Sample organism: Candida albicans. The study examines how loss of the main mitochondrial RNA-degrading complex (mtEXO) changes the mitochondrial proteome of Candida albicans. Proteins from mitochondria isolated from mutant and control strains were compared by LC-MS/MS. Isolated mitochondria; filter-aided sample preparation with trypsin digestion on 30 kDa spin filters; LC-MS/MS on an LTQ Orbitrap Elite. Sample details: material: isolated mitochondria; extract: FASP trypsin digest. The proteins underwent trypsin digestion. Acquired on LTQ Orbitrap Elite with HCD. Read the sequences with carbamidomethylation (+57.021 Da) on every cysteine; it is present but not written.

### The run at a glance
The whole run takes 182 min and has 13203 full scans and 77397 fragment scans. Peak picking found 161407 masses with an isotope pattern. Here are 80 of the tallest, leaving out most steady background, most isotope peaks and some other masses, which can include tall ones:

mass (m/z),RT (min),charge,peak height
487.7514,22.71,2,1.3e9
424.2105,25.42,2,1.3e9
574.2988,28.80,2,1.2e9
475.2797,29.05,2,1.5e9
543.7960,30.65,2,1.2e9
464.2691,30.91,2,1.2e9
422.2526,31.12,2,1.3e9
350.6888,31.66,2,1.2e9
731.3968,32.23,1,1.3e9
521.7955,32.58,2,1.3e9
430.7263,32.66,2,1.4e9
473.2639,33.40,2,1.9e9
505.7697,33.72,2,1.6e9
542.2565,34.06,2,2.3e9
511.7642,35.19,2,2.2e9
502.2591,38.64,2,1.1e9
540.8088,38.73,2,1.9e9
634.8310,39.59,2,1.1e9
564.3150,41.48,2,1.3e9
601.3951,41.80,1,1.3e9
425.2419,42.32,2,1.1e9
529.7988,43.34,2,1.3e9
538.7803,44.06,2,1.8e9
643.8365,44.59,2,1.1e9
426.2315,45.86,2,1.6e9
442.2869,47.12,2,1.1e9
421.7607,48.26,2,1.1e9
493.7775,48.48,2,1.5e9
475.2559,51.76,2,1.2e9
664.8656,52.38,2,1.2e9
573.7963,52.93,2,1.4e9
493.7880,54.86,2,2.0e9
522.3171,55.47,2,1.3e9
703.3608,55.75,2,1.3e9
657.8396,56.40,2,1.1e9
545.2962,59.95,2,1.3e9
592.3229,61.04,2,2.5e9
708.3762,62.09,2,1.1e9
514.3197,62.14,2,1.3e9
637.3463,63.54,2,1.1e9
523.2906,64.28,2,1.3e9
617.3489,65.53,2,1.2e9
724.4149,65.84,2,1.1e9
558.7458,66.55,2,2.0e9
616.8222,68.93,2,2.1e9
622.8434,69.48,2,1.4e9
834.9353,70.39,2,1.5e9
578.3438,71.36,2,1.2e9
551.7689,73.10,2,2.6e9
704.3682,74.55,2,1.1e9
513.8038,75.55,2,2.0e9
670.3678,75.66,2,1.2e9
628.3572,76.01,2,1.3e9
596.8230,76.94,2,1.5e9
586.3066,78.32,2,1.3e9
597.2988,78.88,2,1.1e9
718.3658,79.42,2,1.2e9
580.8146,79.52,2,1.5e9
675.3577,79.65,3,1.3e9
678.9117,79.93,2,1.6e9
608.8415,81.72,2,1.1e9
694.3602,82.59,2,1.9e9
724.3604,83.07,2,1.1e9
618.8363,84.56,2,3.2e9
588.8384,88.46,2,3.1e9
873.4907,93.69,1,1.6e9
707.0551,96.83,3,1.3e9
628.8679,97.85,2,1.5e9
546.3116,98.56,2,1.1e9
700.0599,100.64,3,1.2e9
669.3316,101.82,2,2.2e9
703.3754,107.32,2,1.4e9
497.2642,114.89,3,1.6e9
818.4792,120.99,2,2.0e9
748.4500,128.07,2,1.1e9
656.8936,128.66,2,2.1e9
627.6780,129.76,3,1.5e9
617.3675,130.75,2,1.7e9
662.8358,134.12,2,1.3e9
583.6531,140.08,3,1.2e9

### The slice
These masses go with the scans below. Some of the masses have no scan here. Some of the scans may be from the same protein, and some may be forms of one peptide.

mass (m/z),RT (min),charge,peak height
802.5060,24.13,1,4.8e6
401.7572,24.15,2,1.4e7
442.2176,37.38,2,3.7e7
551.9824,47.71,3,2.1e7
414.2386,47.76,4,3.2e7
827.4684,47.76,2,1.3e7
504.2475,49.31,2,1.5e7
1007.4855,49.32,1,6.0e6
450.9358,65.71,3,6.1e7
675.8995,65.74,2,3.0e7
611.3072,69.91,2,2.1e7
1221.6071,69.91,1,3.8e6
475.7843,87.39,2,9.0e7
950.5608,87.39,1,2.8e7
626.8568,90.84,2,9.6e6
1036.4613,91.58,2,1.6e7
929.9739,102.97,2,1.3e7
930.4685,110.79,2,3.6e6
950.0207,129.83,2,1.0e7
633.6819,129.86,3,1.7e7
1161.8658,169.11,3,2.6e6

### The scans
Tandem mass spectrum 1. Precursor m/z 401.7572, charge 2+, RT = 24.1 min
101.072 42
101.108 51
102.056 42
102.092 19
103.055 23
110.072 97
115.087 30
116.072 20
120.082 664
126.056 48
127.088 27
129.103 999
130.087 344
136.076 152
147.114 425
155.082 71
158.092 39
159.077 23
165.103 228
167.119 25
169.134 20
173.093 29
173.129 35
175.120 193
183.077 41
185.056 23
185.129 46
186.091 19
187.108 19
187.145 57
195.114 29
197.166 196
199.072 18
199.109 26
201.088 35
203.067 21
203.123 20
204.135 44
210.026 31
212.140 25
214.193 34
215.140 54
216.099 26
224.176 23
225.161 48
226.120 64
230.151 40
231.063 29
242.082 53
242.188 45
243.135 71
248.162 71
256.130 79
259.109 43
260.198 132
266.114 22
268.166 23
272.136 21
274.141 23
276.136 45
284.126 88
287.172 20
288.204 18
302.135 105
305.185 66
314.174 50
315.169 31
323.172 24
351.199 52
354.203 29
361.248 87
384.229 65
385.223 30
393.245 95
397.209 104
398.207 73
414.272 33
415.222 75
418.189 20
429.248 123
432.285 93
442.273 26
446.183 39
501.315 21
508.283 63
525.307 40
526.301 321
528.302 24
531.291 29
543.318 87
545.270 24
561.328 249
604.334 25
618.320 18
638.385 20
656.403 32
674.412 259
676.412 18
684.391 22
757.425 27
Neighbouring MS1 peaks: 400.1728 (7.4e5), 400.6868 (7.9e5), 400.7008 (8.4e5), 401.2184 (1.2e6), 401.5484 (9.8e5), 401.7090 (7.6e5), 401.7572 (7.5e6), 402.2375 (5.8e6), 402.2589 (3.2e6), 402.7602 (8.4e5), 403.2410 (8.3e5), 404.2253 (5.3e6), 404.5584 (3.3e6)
Interpretation: KIEATLK, very high
From: Ion-transporting P-type ATPase (SPF1, Q59Q34)
Peak annotations: 101.11 is a1+; 102.06 is immonium E; 129.10 is y1-H2O+; 130.09 is y1-NH3+; 147.11 is y1+; 214.19 is a2+; 224.18 is b2-H2O+; 225.16 is b2-NH3+; 242.19 is b2+; 260.20 is y2+; 284.13 is EAT-H2O internal; 302.14 is EAT internal; 314.17 is IEA internal; 354.20 is b3-NH3+; 361.25 is y3+; 393.25 is prec-NH3++; 414.27 is y4-H2O+; 415.22 is IEAT internal; 432.29 is y4+; 442.27 is b4+; 525.31 is b5-H2O+; 543.32 is b5+; 561.33 is y5+; 638.39 is b6-H2O+; 656.40 is b6+; 674.41 is y6+

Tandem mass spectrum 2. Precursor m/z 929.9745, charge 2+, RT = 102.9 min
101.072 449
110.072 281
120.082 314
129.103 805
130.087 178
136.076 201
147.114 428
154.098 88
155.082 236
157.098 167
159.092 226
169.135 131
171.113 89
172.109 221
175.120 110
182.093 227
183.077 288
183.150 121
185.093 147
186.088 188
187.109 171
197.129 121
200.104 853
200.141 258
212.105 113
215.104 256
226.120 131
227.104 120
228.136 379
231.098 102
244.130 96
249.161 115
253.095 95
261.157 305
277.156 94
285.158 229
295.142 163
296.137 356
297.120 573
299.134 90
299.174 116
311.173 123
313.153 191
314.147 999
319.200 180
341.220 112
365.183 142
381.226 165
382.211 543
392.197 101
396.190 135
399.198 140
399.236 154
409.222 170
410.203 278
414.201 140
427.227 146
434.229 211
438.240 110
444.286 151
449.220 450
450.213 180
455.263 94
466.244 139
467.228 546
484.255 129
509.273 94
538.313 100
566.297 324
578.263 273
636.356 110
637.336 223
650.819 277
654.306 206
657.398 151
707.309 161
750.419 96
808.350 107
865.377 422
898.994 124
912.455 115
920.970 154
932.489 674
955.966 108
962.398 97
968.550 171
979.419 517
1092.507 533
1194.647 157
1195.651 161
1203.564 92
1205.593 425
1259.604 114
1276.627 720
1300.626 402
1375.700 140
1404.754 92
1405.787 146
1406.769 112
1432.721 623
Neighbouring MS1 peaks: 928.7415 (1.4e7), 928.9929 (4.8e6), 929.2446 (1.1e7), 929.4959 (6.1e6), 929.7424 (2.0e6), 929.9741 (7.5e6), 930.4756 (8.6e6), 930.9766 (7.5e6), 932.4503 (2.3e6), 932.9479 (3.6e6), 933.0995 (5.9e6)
Interpretation: QANIGVALLNGTEEGMNK, very high
From: Ion-transporting P-type ATPase (SPF1, Q59Q34)
Peak annotations: 101.07 is a1+; 129.10 is y1-H2O+; 130.09 is y1-NH3+; 147.11 is y1+; 157.10 is GV internal; 171.11 is IG internal; 172.11 is a2+; 182.09 is b2-H2O+; 183.08 is b2-NH3+; 186.09 is AN internal; 200.10 is b2+; 200.14 is NI-CO internal; 228.14 is NI internal; 231.10 is TE internal; 244.13 is y2-NH3+; 261.16 is y2+; 285.16 is NIG internal; 296.14 is b3-H2O+; 297.12 is b3-NH3+; 299.17 is ANI internal; 314.15 is b3+; 341.22 is LLN internal; 392.20 is y3+; 399.24 is a4+; 409.22 is b4-H2O+; 410.20 is b4-NH3+; 427.23 is b4+; 449.22 is y4+; 466.24 is b5-H2O+; 467.23 is b5-NH3+; 484.26 is b5+; 566.30 is b6-NH3+; 578.26 is y5+; 636.36 is b7-H2O+; 637.34 is b7-NH3+; 707.31 is y6+; 750.42 is b8-NH3+; 808.35 is y7+; 865.38 is y8+; 920.97 is prec-H2O++; 962.40 is y9-NH3+; 979.42 is y9+; 1092.51 is y10+; 1205.59 is y11+; 1259.60 is y12-NH3+; 1276.63 is y12+; 1375.70 is y13+; 1432.72 is y14+

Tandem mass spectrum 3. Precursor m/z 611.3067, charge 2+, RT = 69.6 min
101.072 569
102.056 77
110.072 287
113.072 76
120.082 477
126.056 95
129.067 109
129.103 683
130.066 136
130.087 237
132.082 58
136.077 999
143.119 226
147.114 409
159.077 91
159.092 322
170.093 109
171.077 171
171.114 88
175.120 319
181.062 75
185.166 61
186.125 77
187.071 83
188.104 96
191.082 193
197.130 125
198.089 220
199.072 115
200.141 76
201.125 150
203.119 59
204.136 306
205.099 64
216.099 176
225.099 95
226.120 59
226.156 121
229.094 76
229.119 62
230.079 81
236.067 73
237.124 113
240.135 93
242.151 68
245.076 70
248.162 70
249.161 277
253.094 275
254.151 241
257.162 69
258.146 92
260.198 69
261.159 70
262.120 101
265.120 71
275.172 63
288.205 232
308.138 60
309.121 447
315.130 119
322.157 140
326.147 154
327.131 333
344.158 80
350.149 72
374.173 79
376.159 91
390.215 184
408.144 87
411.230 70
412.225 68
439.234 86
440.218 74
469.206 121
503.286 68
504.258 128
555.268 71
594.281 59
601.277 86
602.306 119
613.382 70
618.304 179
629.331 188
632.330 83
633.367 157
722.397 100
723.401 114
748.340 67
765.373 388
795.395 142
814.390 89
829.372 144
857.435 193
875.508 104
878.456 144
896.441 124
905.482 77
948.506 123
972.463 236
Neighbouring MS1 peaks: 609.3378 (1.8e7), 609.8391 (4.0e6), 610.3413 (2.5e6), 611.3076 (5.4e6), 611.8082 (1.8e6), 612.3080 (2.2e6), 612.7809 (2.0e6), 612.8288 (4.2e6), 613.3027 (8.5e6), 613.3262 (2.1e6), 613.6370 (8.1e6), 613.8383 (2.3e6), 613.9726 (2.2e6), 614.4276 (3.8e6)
Interpretation: QSQIFNNWGK, very high
From: Ion-transporting P-type ATPase (SPF1, Q59Q34)
Peak annotations: 101.07 is a1+; 120.08 is immonium F; 129.10 is y1-H2O+; 130.09 is y1-NH3+; 147.11 is y1+; 159.09 is immonium W; 186.13 is y2-H2O+; 188.10 is a2+; 198.09 is b2-H2O+; 199.07 is b2-NH3+; 204.14 is y2+; 216.10 is b2+; 326.15 is b3-H2O+; 327.13 is b3-NH3+; 344.16 is b3+; 390.22 is y3+; 439.23 is b4-H2O+; 440.22 is b4-NH3+; 504.26 is y4+; 601.28 is y5-NH3+; 602.31 is prec-H2O++; 618.30 is y5+; 748.34 is y6-NH3+; 765.37 is y6+; 814.39 is b7-H2O+; 878.46 is y7+

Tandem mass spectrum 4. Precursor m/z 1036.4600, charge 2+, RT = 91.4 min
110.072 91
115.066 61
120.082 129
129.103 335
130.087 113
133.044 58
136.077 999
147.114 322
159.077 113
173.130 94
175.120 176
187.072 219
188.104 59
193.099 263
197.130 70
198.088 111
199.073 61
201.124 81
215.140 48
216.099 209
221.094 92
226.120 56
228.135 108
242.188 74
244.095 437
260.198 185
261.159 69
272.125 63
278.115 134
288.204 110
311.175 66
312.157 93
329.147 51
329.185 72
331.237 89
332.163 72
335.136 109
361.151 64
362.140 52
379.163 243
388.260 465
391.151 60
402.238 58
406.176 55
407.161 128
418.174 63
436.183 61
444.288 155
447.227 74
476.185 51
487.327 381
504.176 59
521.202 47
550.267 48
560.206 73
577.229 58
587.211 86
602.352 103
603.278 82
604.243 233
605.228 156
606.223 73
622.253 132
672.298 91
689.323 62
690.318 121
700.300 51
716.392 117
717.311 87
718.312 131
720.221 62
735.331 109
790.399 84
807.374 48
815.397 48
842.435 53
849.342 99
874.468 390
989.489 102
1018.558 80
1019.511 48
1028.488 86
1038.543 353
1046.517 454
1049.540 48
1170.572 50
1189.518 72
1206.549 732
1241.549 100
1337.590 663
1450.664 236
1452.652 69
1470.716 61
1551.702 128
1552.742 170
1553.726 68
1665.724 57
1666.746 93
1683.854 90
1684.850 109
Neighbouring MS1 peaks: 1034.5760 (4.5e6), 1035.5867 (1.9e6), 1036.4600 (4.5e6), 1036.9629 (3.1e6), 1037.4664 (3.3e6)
Interpretation: DAGYNTLMCGDGTNDVGALK, very high
From: Ion-transporting P-type ATPase (SPF1, Q59Q34)
Peak annotations: 129.10 is y1-H2O+; 130.09 is y1-NH3+; 133.04 is immonium C(cam); 136.08 is immonium Y; 147.11 is y1+; 159.08 is a2+; 187.07 is b2+; 193.10 is GY-CO internal; 197.13 is TL-H2O internal; 215.14 is TL internal; 216.10 is a3+; 221.09 is GY internal; 228.14 is VGA internal; 242.19 is y2-H2O+; 244.10 is b3+; 260.20 is y2+; 272.13 is DVG internal; 278.12 is YN internal; 311.18 is NTL-H2O internal; 329.15 is NDV internal; 329.19 is NTL internal; 331.24 is y3+; 335.14 is GYN internal; 379.16 is a4+; 388.26 is y4+; 406.18 is AGYN internal; 407.16 is b4+; 436.18 is GYNT internal; 487.33 is y5+; 504.18 is b5-NH3+; 521.20 is b5+; 602.35 is y6+; 604.24 is b6-H2O+; 605.23 is b6-NH3+; 622.25 is b6+; 716.39 is y7+; 718.31 is b7-NH3+; 735.33 is b7+; 849.34 is b8-NH3+; 874.47 is y9+; 989.49 is y10+; 1046.52 is y11+; 1189.52 is y12-NH3+; 1206.55 is y12+; 1337.59 is y13+; 1450.66 is y14+; 1551.70 is y15+

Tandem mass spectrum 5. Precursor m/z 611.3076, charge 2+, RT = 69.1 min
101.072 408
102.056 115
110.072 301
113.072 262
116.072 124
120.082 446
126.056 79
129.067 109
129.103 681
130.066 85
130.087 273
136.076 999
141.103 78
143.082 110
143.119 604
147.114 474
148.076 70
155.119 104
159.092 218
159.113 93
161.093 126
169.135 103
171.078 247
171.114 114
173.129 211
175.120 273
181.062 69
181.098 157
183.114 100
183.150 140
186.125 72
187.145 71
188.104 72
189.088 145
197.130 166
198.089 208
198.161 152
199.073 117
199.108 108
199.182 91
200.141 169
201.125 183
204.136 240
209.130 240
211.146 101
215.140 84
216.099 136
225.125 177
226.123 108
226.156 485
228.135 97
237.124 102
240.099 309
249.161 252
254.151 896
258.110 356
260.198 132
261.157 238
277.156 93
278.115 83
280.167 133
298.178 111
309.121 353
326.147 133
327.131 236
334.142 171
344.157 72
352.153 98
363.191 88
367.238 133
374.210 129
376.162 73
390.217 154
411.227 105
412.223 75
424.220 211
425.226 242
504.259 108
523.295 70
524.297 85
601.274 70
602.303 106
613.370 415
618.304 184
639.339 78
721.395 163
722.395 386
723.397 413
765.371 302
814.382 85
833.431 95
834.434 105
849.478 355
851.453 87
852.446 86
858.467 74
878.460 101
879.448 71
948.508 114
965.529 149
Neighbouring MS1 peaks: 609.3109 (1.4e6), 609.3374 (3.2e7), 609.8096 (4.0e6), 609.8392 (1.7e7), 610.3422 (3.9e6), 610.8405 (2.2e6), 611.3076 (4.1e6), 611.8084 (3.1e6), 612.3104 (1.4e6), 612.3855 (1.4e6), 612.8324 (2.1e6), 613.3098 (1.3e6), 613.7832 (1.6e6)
Same precursor as scan 3. Recurring here: scan 3's b3+, y1+, y2+, y3+, y4+, y5+, y6+ and y7+.
Interpretation: QSQIFNNWGK, very high
From: Ion-transporting P-type ATPase (SPF1, Q59Q34)
Peak annotations: 101.07 is a1+; 120.08 is immonium F; 129.10 is y1-H2O+; 130.09 is y1-NH3+; 147.11 is y1+; 159.09 is immonium W; 186.13 is y2-H2O+; 188.10 is a2+; 198.09 is b2-H2O+; 199.07 is b2-NH3+; 204.14 is y2+; 216.10 is b2+; 326.15 is b3-H2O+; 327.13 is b3-NH3+; 344.16 is b3+; 376.16 is FNN internal; 390.22 is y3+; 504.26 is y4+; 601.27 is y5-NH3+; 602.30 is prec-H2O++; 618.30 is y5+; 765.37 is y6+; 814.38 is b7-H2O+; 878.46 is y7+

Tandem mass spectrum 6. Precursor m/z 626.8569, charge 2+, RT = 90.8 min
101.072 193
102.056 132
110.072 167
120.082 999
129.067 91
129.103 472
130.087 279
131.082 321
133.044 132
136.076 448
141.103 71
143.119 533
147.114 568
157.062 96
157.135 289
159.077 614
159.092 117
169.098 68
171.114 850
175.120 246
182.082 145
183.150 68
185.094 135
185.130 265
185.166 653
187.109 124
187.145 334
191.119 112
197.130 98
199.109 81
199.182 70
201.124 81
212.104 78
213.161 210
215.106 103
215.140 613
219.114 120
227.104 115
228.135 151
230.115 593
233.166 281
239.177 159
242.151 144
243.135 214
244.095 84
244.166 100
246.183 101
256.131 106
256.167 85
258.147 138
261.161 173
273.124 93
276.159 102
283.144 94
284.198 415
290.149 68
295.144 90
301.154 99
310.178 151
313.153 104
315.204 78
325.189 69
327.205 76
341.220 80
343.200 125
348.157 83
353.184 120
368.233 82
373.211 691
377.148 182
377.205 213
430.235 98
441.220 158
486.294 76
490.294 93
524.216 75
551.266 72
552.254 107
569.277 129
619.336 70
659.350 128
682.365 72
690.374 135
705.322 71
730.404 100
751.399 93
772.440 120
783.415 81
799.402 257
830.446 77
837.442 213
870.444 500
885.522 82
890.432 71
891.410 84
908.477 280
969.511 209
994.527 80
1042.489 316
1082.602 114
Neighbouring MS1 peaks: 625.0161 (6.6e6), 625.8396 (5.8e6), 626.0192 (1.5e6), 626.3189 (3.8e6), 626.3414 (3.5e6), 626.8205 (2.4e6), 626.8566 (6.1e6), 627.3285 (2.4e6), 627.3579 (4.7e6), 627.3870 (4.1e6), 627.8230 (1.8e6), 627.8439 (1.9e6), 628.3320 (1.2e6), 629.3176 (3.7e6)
Interpretation: VALVSTIQMYK, very high
From: Ion-transporting P-type ATPase (SPF1, Q59Q34)
Peak annotations: 101.07 is immonium Q; 129.10 is y1-H2O+; 130.09 is y1-NH3+; 136.08 is immonium Y; 143.12 is a2+; 147.11 is y1+; 171.11 is b2+; 284.20 is b3+; 310.18 is y2+; 325.19 is TIQ-H2O internal; 343.20 is TIQ internal; 430.24 is STIQ internal; 441.22 is y3+; 551.27 is y4-H2O+; 552.25 is y4-NH3+; 569.28 is y4+; 682.37 is y5+; 783.42 is y6+; 870.44 is y7+; 969.51 is y8+; 1082.60 is y9+

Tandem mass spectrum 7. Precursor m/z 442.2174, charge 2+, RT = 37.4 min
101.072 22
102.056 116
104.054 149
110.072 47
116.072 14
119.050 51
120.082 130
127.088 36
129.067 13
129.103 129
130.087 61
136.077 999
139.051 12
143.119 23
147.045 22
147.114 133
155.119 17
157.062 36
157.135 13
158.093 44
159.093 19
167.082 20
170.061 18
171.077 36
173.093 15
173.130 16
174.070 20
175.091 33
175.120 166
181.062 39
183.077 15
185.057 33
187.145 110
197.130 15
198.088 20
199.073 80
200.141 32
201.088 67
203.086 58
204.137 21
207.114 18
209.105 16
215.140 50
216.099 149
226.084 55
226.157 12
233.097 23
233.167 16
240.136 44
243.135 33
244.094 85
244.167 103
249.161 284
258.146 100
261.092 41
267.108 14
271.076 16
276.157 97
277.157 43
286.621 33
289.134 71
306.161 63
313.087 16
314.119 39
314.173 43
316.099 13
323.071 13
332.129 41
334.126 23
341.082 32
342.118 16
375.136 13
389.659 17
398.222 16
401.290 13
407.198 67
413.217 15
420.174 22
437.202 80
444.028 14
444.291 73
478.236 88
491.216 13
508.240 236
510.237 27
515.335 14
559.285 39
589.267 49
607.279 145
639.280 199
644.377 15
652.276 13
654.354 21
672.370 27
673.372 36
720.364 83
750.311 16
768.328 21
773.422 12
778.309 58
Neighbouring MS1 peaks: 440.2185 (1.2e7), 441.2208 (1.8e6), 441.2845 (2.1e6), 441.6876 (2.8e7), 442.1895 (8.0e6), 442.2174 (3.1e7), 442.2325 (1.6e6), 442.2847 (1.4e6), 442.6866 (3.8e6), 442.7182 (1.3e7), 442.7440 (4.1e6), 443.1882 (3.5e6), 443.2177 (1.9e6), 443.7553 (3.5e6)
Interpretation: YLEAMEK, very high
From: Ion-transporting P-type ATPase (SPF1, Q59Q34)
Peak annotations: 102.06 is immonium E; 104.05 is immonium M; 129.10 is y1-H2O+; 130.09 is y1-NH3+; 136.08 is immonium Y; 147.11 is y1+; 249.16 is a2+; 258.15 is y2-H2O+; 276.16 is y2+; 277.16 is b2+; 314.12 is EAM-H2O internal; 314.17 is LEA internal; 332.13 is EAM internal; 407.20 is y3+; 478.24 is y4+; 589.27 is y5-H2O+; 607.28 is y5+; 720.36 is y6+
Likely also present: NEMAMMR (2+), giving 175.12 is y1+; 244.09 is b2+; 306.16 is y2+; 375.14 is b3+; 437.20 is y3+; 508.24 is y4+; 639.28 is y5+; 768.33 is y6+

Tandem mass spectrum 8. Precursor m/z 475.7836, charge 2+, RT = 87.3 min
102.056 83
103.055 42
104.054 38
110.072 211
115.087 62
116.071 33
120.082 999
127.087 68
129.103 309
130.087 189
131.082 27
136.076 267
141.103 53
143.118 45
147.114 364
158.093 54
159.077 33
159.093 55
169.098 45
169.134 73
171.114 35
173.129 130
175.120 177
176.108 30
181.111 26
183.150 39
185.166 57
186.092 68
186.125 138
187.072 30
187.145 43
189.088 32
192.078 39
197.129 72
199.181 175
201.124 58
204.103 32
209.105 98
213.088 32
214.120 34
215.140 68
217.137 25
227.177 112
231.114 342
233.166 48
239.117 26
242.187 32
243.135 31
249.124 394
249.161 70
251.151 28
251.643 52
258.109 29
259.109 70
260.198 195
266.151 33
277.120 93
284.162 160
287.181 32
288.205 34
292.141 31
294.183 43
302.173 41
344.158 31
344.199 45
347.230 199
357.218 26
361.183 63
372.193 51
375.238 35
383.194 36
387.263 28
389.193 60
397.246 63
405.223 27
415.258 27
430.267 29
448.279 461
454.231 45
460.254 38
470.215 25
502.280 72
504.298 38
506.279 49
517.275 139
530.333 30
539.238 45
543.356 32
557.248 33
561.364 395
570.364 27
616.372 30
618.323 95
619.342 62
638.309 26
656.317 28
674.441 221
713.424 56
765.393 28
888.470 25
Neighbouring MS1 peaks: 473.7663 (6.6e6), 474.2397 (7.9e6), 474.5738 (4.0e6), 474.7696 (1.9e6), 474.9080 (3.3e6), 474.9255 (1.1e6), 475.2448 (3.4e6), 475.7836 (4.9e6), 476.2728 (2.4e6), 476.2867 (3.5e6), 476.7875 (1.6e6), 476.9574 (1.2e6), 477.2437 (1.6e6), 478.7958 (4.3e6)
Interpretation: EFIITSLK, very high
From: Ion-transporting P-type ATPase (SPF1, Q59Q34)
Peak annotations: 102.06 is a1+; 120.08 is immonium F; 129.10 is y1-H2O+; 130.09 is y1-NH3+; 147.11 is y1+; 173.13 is SL-CO internal; 187.15 is IT-CO internal; 189.09 is TS internal; 197.13 is IT-H2O internal; 199.18 is II-CO internal; 201.12 is SL internal; 215.14 is IT internal; 227.18 is II internal; 242.19 is y2-H2O+; 249.12 is a2+; 259.11 is b2-H2O+; 260.20 is y2+; 277.12 is b2+; 284.16 is ITS-H2O internal; 302.17 is ITS internal; 347.23 is y3+; 372.19 is b3-H2O+; 415.26 is IITS internal; 430.27 is y4-H2O+; 448.28 is y4+; 543.36 is y5-H2O+; 561.36 is y5+; 674.44 is y6+

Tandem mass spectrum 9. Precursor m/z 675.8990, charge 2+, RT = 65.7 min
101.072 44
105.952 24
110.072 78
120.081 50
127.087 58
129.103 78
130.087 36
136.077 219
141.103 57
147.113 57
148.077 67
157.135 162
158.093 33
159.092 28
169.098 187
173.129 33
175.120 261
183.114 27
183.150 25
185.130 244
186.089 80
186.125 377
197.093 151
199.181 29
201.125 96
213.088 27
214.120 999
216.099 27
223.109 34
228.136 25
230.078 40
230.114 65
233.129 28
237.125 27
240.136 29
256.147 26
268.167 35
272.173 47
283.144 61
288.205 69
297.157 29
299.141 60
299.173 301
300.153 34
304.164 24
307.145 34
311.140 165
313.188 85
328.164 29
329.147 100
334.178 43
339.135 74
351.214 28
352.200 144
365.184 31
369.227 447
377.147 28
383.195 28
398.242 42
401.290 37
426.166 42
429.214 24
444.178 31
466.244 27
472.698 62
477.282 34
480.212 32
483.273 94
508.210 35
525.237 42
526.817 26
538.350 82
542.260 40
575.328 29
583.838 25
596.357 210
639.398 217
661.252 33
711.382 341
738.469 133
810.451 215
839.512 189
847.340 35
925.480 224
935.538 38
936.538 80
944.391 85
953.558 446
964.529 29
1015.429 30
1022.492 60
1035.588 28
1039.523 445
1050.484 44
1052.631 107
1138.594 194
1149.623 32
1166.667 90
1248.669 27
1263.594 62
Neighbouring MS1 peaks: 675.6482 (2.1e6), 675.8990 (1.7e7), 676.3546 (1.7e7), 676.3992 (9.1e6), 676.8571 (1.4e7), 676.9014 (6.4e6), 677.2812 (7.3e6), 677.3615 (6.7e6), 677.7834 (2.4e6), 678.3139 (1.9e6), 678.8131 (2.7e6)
Interpretation: LANVNTVTHIIR, very high
From: Ion-transporting P-type ATPase (SPF1, Q59Q34)
Peak annotations: 110.07 is immonium H; 157.14 is a2+; 158.09 is y1-NH3+; 175.12 is y1+; 185.13 is b2+; 288.21 is y2+; 299.17 is b3+; 328.16 is NVN internal; 352.20 is THI internal; 398.24 is b4+; 401.29 is y3+; 429.21 is NVNT internal; 477.28 is y8++; 526.82 is y9++; 538.35 is y4+; 575.33 is y10-NH3++; 583.84 is y10++; 639.40 is y5+; 738.47 is y6+; 839.51 is y7+; 935.54 is y8-H2O+; 936.54 is y8-NH3+; 953.56 is y8+; 1052.63 is y9+; 1166.67 is y10+
Likely also present: VNVNDVDLNPPR (2+), giving 214.12 is b2+; 272.17 is y2+; 313.19 is b3+; 369.23 is y3+; 483.27 is y4+; 542.26 is b5+; 596.36 is y5+; 711.38 is y6+; 810.45 is y7+; 925.48 is y8+; 1039.52 is y9+; 1138.59 is y10+

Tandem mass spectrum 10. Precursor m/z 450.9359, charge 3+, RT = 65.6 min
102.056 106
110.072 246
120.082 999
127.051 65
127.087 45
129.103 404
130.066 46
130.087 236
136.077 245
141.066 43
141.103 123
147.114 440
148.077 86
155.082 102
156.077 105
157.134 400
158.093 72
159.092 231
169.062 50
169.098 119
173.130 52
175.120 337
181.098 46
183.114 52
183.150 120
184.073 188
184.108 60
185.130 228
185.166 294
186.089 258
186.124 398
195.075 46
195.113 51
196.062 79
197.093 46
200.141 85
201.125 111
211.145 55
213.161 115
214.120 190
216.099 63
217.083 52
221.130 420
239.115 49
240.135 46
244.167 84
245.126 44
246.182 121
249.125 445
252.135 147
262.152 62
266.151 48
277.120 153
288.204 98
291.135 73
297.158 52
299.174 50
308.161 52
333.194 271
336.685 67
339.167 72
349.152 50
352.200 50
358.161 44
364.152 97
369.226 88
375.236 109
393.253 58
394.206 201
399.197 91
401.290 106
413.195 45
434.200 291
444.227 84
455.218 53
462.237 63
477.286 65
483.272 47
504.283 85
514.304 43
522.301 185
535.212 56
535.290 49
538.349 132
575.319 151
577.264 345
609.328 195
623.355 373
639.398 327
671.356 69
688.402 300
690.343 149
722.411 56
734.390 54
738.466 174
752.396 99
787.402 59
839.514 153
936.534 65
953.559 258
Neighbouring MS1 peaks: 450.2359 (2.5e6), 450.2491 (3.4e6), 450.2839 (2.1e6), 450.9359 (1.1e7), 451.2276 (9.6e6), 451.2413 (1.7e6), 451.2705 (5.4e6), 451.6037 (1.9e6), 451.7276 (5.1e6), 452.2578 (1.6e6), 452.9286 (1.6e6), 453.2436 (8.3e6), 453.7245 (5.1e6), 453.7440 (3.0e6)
The same neutral mass as scan 9, at another charge and at about the same time. The peaks in common include scan 9's y2+, y3+, y4+, y5+, y6+, y7+, y8+ and y8++.
Interpretation: LANVNTVTHIIR, very high
From: Ion-transporting P-type ATPase (SPF1, Q59Q34)
Peak annotations: 110.07 is immonium H; 157.13 is a2+; 158.09 is y1-NH3+; 175.12 is y1+; 185.13 is b2+; 288.20 is y2+; 299.17 is b3+; 401.29 is y3+; 477.29 is y8++; 538.35 is y4+; 639.40 is y5+; 738.47 is y6+; 839.51 is y7+; 936.53 is y8-NH3+; 953.56 is y8+

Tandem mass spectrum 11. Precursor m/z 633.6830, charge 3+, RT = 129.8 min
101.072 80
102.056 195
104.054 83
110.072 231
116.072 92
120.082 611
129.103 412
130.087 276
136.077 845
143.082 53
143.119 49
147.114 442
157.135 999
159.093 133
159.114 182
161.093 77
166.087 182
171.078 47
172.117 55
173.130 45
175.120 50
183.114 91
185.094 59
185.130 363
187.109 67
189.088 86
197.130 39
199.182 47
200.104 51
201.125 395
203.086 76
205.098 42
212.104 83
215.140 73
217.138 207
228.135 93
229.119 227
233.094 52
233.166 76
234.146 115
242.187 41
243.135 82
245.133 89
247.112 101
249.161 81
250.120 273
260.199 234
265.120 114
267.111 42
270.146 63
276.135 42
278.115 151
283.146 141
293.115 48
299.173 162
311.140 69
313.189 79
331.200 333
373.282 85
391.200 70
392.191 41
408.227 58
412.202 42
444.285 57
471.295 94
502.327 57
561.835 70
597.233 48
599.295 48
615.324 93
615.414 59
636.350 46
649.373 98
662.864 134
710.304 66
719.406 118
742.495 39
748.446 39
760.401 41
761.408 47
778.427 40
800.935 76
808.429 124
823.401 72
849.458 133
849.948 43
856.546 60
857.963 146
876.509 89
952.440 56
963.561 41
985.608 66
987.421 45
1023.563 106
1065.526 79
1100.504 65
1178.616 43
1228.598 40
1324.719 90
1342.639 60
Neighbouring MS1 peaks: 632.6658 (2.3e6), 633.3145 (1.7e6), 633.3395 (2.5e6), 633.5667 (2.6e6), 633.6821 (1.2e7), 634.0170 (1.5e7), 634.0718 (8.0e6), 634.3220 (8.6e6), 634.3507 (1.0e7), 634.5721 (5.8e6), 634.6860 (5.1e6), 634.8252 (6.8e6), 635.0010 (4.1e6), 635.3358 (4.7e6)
Interpretation: ALNYLSDHEQILELLK, very high
From: Ion-transporting P-type ATPase (SPF1, Q59Q34)
Peak annotations: 101.07 is immonium Q; 102.06 is immonium E; 110.07 is immonium H; 129.10 is y1-H2O+; 130.09 is y1-NH3+; 136.08 is immonium Y; 147.11 is y1+; 157.14 is a2+; 185.13 is b2+; 242.19 is y2-H2O+; 260.20 is y2+; 299.17 is b3+; 373.28 is y3+; 391.20 is LNY internal; 502.33 is y4+; 561.84 is y9++; 615.41 is y5+; 662.86 is y11++; 719.41 is y12++; 800.94 is y13++; 857.96 is y14++; 985.61 is y8+; 1324.72 is y11+

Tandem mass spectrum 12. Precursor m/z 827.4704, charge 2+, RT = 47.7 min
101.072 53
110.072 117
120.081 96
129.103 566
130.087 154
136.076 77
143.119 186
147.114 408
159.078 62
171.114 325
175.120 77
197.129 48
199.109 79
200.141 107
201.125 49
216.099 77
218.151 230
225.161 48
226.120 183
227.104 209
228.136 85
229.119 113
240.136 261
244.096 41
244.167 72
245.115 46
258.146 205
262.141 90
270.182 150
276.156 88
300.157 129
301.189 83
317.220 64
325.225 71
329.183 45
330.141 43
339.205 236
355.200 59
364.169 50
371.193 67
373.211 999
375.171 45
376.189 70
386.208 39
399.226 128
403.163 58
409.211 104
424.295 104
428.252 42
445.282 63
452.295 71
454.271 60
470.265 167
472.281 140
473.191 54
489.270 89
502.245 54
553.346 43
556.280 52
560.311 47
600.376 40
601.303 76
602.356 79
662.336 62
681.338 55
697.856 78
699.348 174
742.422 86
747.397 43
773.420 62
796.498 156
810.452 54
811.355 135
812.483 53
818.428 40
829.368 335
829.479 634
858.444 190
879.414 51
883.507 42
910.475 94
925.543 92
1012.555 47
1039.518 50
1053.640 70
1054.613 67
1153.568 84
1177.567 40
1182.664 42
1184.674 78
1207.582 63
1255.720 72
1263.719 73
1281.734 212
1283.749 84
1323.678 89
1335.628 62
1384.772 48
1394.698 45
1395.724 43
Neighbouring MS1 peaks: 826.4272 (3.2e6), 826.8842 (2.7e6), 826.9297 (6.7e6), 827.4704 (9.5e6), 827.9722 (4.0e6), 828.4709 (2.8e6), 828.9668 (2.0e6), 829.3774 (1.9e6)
Interpretation: AVVEAMKEPVKVPEK, very high
From: Ion-transporting P-type ATPase (SPF1, Q59Q34)
Peak annotations: 129.10 is y1-H2O+; 130.09 is y1-NH3+; 143.12 is a2+; 147.11 is y1+; 171.11 is b2+; 258.15 is y2-H2O+; 270.18 is b3+; 276.16 is y2+; 300.16 is VEA internal; 325.23 is PVK internal; 355.20 is y3-H2O+; 373.21 is y3+; 399.23 is b4+; 424.30 is PVKV internal; 454.27 is y4-H2O+; 470.27 is b5+; 472.28 is y4+; 600.38 is y5+; 601.30 is b6+; 742.42 is y13++; 796.50 is y7+; 858.44 is b8+; 925.54 is y8+; 1053.64 is y9+; 1182.66 is b11+; 1184.67 is y10+; 1255.72 is y11+; 1263.72 is b12-H2O+; 1281.73 is b12+; 1384.77 is y12+

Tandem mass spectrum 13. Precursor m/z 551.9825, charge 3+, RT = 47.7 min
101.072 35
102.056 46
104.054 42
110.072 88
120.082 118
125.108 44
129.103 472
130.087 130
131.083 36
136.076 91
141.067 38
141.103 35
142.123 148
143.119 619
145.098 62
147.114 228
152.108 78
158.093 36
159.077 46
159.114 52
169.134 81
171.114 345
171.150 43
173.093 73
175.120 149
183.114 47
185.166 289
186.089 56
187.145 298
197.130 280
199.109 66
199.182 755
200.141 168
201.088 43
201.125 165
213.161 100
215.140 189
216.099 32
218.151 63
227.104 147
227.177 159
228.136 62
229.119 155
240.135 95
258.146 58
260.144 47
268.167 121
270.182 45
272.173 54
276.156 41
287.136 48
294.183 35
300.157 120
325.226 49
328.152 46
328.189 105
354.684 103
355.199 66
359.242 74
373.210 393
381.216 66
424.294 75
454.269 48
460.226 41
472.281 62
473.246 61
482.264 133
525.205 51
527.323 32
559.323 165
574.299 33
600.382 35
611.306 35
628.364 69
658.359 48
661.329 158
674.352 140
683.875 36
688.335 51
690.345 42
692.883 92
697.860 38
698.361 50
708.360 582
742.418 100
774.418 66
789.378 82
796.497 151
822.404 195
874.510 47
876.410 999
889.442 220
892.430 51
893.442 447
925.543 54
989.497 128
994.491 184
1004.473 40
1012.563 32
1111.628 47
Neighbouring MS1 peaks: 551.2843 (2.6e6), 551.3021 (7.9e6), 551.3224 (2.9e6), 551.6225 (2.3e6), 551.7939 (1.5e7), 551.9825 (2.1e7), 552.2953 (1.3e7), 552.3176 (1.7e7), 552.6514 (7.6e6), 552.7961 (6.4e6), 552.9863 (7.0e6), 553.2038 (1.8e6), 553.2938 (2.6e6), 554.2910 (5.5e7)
The same neutral mass as scan 12, at another charge and at about the same time. Shared peaks include that scan's y1+, y2+, y3+, y4+, y5+, y7+, y8+ and y13++.
Interpretation: AVVEAMKEPVKVPEK, very high
From: Ion-transporting P-type ATPase (SPF1, Q59Q34)
Peak annotations: 102.06 is immonium E; 104.05 is immonium M; 129.10 is y1-H2O+; 130.09 is y1-NH3+; 143.12 is a2+; 147.11 is y1+; 171.11 is b2+; 258.15 is y2-H2O+; 270.18 is b3+; 276.16 is y2+; 300.16 is VEA internal; 325.23 is PVK internal; 355.20 is y3-H2O+; 373.21 is y3+; 381.22 is b4-H2O+; 424.29 is PVKV internal; 454.27 is y4-H2O+; 460.23 is EAMK internal; 472.28 is y4+; 527.32 is y9++; 600.38 is y5+; 628.36 is y11++; 683.88 is y12-H2O++; 692.88 is y12++; 742.42 is y13++; 796.50 is y7+; 925.54 is y8+
Likely also present: LVDISTPNSR (2+), giving 175.12 is y1+; 213.16 is b2+; 328.19 is b3+; 574.30 is y5+; 661.33 is y6+; 774.42 is y7+; 889.44 is y8+

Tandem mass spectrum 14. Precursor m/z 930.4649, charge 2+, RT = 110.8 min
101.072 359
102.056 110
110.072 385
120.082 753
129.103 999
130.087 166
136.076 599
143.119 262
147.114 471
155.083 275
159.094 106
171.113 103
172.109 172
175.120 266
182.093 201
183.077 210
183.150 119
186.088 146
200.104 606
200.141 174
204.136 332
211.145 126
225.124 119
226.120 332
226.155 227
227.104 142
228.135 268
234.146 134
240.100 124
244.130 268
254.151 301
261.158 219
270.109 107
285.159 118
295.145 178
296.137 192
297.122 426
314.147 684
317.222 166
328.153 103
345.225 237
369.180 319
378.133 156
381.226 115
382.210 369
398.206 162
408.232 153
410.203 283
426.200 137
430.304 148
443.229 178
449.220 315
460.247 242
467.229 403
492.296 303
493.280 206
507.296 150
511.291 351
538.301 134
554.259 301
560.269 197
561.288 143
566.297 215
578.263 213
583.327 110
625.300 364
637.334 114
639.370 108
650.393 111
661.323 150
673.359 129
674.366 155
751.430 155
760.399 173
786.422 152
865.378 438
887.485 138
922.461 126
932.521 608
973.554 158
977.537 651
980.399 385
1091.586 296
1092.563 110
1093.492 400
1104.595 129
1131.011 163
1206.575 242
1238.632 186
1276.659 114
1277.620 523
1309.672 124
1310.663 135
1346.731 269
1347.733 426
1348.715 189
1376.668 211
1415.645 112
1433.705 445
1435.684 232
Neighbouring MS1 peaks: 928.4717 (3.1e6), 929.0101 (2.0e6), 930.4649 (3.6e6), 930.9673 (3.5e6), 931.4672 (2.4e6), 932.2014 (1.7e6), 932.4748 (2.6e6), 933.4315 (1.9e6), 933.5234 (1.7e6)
Relative to scan 2, this peptide measures about 0.98 Da heavier. Recurring here: that scan's b2+, b3+, y1+, y2+, y4+, y5+ and y8+. Moved by the same mass: scan 2's y9+ to 980.40, y10+ to 1093.49, y11+ to 1206.58, y12+ to 1277.62, y13+ to 1376.67.
Interpretation: QANIGVALLN(deam)GTEEGMNK, very high
From: Ion-transporting P-type ATPase (SPF1, Q59Q34)
Peak annotations: 101.07 is a1+; 102.06 is immonium E; 129.10 is y1-H2O+; 130.09 is y1-NH3+; 147.11 is y1+; 172.11 is a2+; 182.09 is b2-H2O+; 183.08 is b2-NH3+; 200.10 is b2+; 228.14 is GVA internal; 244.13 is y2-NH3+; 261.16 is y2+; 285.16 is NIG internal; 296.14 is b3-H2O+; 297.12 is b3-NH3+; 314.15 is b3+; 410.20 is b4-NH3+; 449.22 is y4+; 467.23 is b5-NH3+; 566.30 is b6-NH3+; 578.26 is y5+; 583.33 is b6+; 637.33 is b7-NH3+; 865.38 is y8+; 977.54 is b10-H2O+; 980.40 is y9+; 1093.49 is y10+; 1206.58 is y11+; 1277.62 is y12+; 1376.67 is y13+; 1433.71 is y14+

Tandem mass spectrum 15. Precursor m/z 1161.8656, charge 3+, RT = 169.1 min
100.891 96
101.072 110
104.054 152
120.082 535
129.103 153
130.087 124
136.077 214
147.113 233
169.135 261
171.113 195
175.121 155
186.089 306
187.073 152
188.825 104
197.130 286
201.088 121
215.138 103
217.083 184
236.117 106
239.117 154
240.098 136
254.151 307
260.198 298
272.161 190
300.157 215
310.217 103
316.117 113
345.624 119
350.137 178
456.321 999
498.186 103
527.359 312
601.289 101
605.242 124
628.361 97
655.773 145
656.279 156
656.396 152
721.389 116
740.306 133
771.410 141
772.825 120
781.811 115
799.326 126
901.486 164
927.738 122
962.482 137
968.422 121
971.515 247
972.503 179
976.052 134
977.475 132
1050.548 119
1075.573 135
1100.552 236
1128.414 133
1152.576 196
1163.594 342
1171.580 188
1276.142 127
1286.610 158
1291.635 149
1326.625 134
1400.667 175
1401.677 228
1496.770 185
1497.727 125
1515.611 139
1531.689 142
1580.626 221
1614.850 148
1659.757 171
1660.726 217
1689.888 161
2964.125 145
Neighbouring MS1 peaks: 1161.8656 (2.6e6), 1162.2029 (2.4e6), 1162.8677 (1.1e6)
Interpretation: NAAN(deam)GGFNTNSNFADTILGAMNDAEAEDEAPVLK at M+1, low; else NAANGGFN(deam)TNSNFADTILGAMNDAEAEDEAPVLK at M+1, very low; else NAANGGFNTN(deam)SNFADTILGAMNDAEAEDEAPVLK at M+1, very low; else NAANGGFNTNSN(deam)FADTILGAMNDAEAEDEAPVLK at M+1, very low
From: Ion-transporting P-type ATPase (SPF1, Q59Q34)
Peak annotations (first sequence): 104.05 is immonium M; 120.08 is immonium F; 129.10 is y1-H2O+; 130.09 is y1-NH3+; 147.11 is y1+; 186.09 is b2+; 239.12 is b3-H2O+; 240.10 is b3-NH3+; 260.20 is y2+; 316.12 is DAE internal; 456.32 is y4+; 527.36 is y5+; 656.40 is y6+; 771.41 is y7+; 971.52 is y9+; 1100.55 is y10+; 1171.58 is y11+; 1286.61 is y12+; 1400.67 is y13+; 1401.68 is y13+ isotope; 1531.69 is y14+; 1580.63 is b16-NH3+; 1659.76 is y16+

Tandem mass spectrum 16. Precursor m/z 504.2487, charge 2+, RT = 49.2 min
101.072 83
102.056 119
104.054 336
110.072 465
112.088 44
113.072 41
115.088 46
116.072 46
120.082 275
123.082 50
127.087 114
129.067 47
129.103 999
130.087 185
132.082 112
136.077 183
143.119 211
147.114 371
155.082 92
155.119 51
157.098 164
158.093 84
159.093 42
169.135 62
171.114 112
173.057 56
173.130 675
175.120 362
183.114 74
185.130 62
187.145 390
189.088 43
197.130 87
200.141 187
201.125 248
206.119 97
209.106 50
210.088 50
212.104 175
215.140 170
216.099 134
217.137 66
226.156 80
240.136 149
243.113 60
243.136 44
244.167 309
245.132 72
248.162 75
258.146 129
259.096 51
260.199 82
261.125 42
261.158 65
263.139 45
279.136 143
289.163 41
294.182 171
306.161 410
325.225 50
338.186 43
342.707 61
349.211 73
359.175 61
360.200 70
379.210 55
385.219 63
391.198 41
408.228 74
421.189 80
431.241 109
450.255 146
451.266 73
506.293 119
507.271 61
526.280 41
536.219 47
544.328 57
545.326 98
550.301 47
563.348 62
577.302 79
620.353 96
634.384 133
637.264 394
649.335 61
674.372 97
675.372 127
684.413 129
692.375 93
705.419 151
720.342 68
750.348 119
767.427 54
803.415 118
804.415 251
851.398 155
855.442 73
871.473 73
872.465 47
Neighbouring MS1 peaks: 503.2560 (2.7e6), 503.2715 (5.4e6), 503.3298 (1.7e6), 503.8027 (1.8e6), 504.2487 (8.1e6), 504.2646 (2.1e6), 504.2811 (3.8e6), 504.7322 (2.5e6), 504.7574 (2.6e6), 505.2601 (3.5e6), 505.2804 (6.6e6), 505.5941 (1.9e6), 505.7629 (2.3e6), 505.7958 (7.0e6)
Interpretation: GVTITDDMR, very high
From: Ion-transporting P-type ATPase (SPF1, Q59Q34)
Peak annotations: 104.05 is immonium M; 112.09 is immonium R-NH3; 129.10 is a2+; 157.10 is b2+; 158.09 is y1-NH3+; 175.12 is y1+; 240.14 is b3-H2O+; 258.15 is b3+; 306.16 is y2+; 421.19 is y3+; 536.22 is y4+; 637.26 is y5+; 750.35 is y6+; 851.40 is y7+

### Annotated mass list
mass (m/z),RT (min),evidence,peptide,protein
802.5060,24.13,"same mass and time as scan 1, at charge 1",KIEATLK,SPF1
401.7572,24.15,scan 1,KIEATLK,SPF1
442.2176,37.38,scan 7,YLEAMEK,SPF1
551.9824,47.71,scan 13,AVVEAMKEPVKVPEK,SPF1
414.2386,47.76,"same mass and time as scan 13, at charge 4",AVVEAMKEPVKVPEK,SPF1
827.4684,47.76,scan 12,AVVEAMKEPVKVPEK,SPF1
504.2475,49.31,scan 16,GVTITDDMR,SPF1
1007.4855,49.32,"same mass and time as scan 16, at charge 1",GVTITDDMR,SPF1
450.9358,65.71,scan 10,LANVNTVTHIIR,SPF1
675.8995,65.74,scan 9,LANVNTVTHIIR,SPF1
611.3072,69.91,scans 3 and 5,QSQIFNNWGK,SPF1
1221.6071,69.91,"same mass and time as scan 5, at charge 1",QSQIFNNWGK,SPF1
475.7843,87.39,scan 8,EFIITSLK,SPF1
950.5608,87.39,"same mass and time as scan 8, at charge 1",EFIITSLK,SPF1
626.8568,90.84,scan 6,VALVSTIQMYK,SPF1
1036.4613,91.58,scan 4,DAGYNTLMCGDGTNDVGALK,SPF1
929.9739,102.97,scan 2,QANIGVALLNGTEEGMNK,SPF1
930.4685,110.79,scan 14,QANIGVALLN(deam)GTEEGMNK,SPF1
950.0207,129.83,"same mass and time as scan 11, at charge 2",ALNYLSDHEQILELLK,SPF1
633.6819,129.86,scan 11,ALNYLSDHEQILELLK,SPF1
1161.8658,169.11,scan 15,NAAN(deam)GGFNTNSNFADTILGAMNDAEAEDEAPVLK at M+1 (uncertain),SPF1

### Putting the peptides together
- Scans 1, 2, 3, 4, 5, 6, 7, 8, 9, 10, 11, 12, 13, 14, 15 and 16: 12 peptides of Ion-transporting P-type ATPase (SPF1, Q59Q34). These scans cover residues 774-789, 803-848, 854-860, 865-874, 896-902, 904-912, 914-962, 976-987 and 991-1001 of its 1223 residues.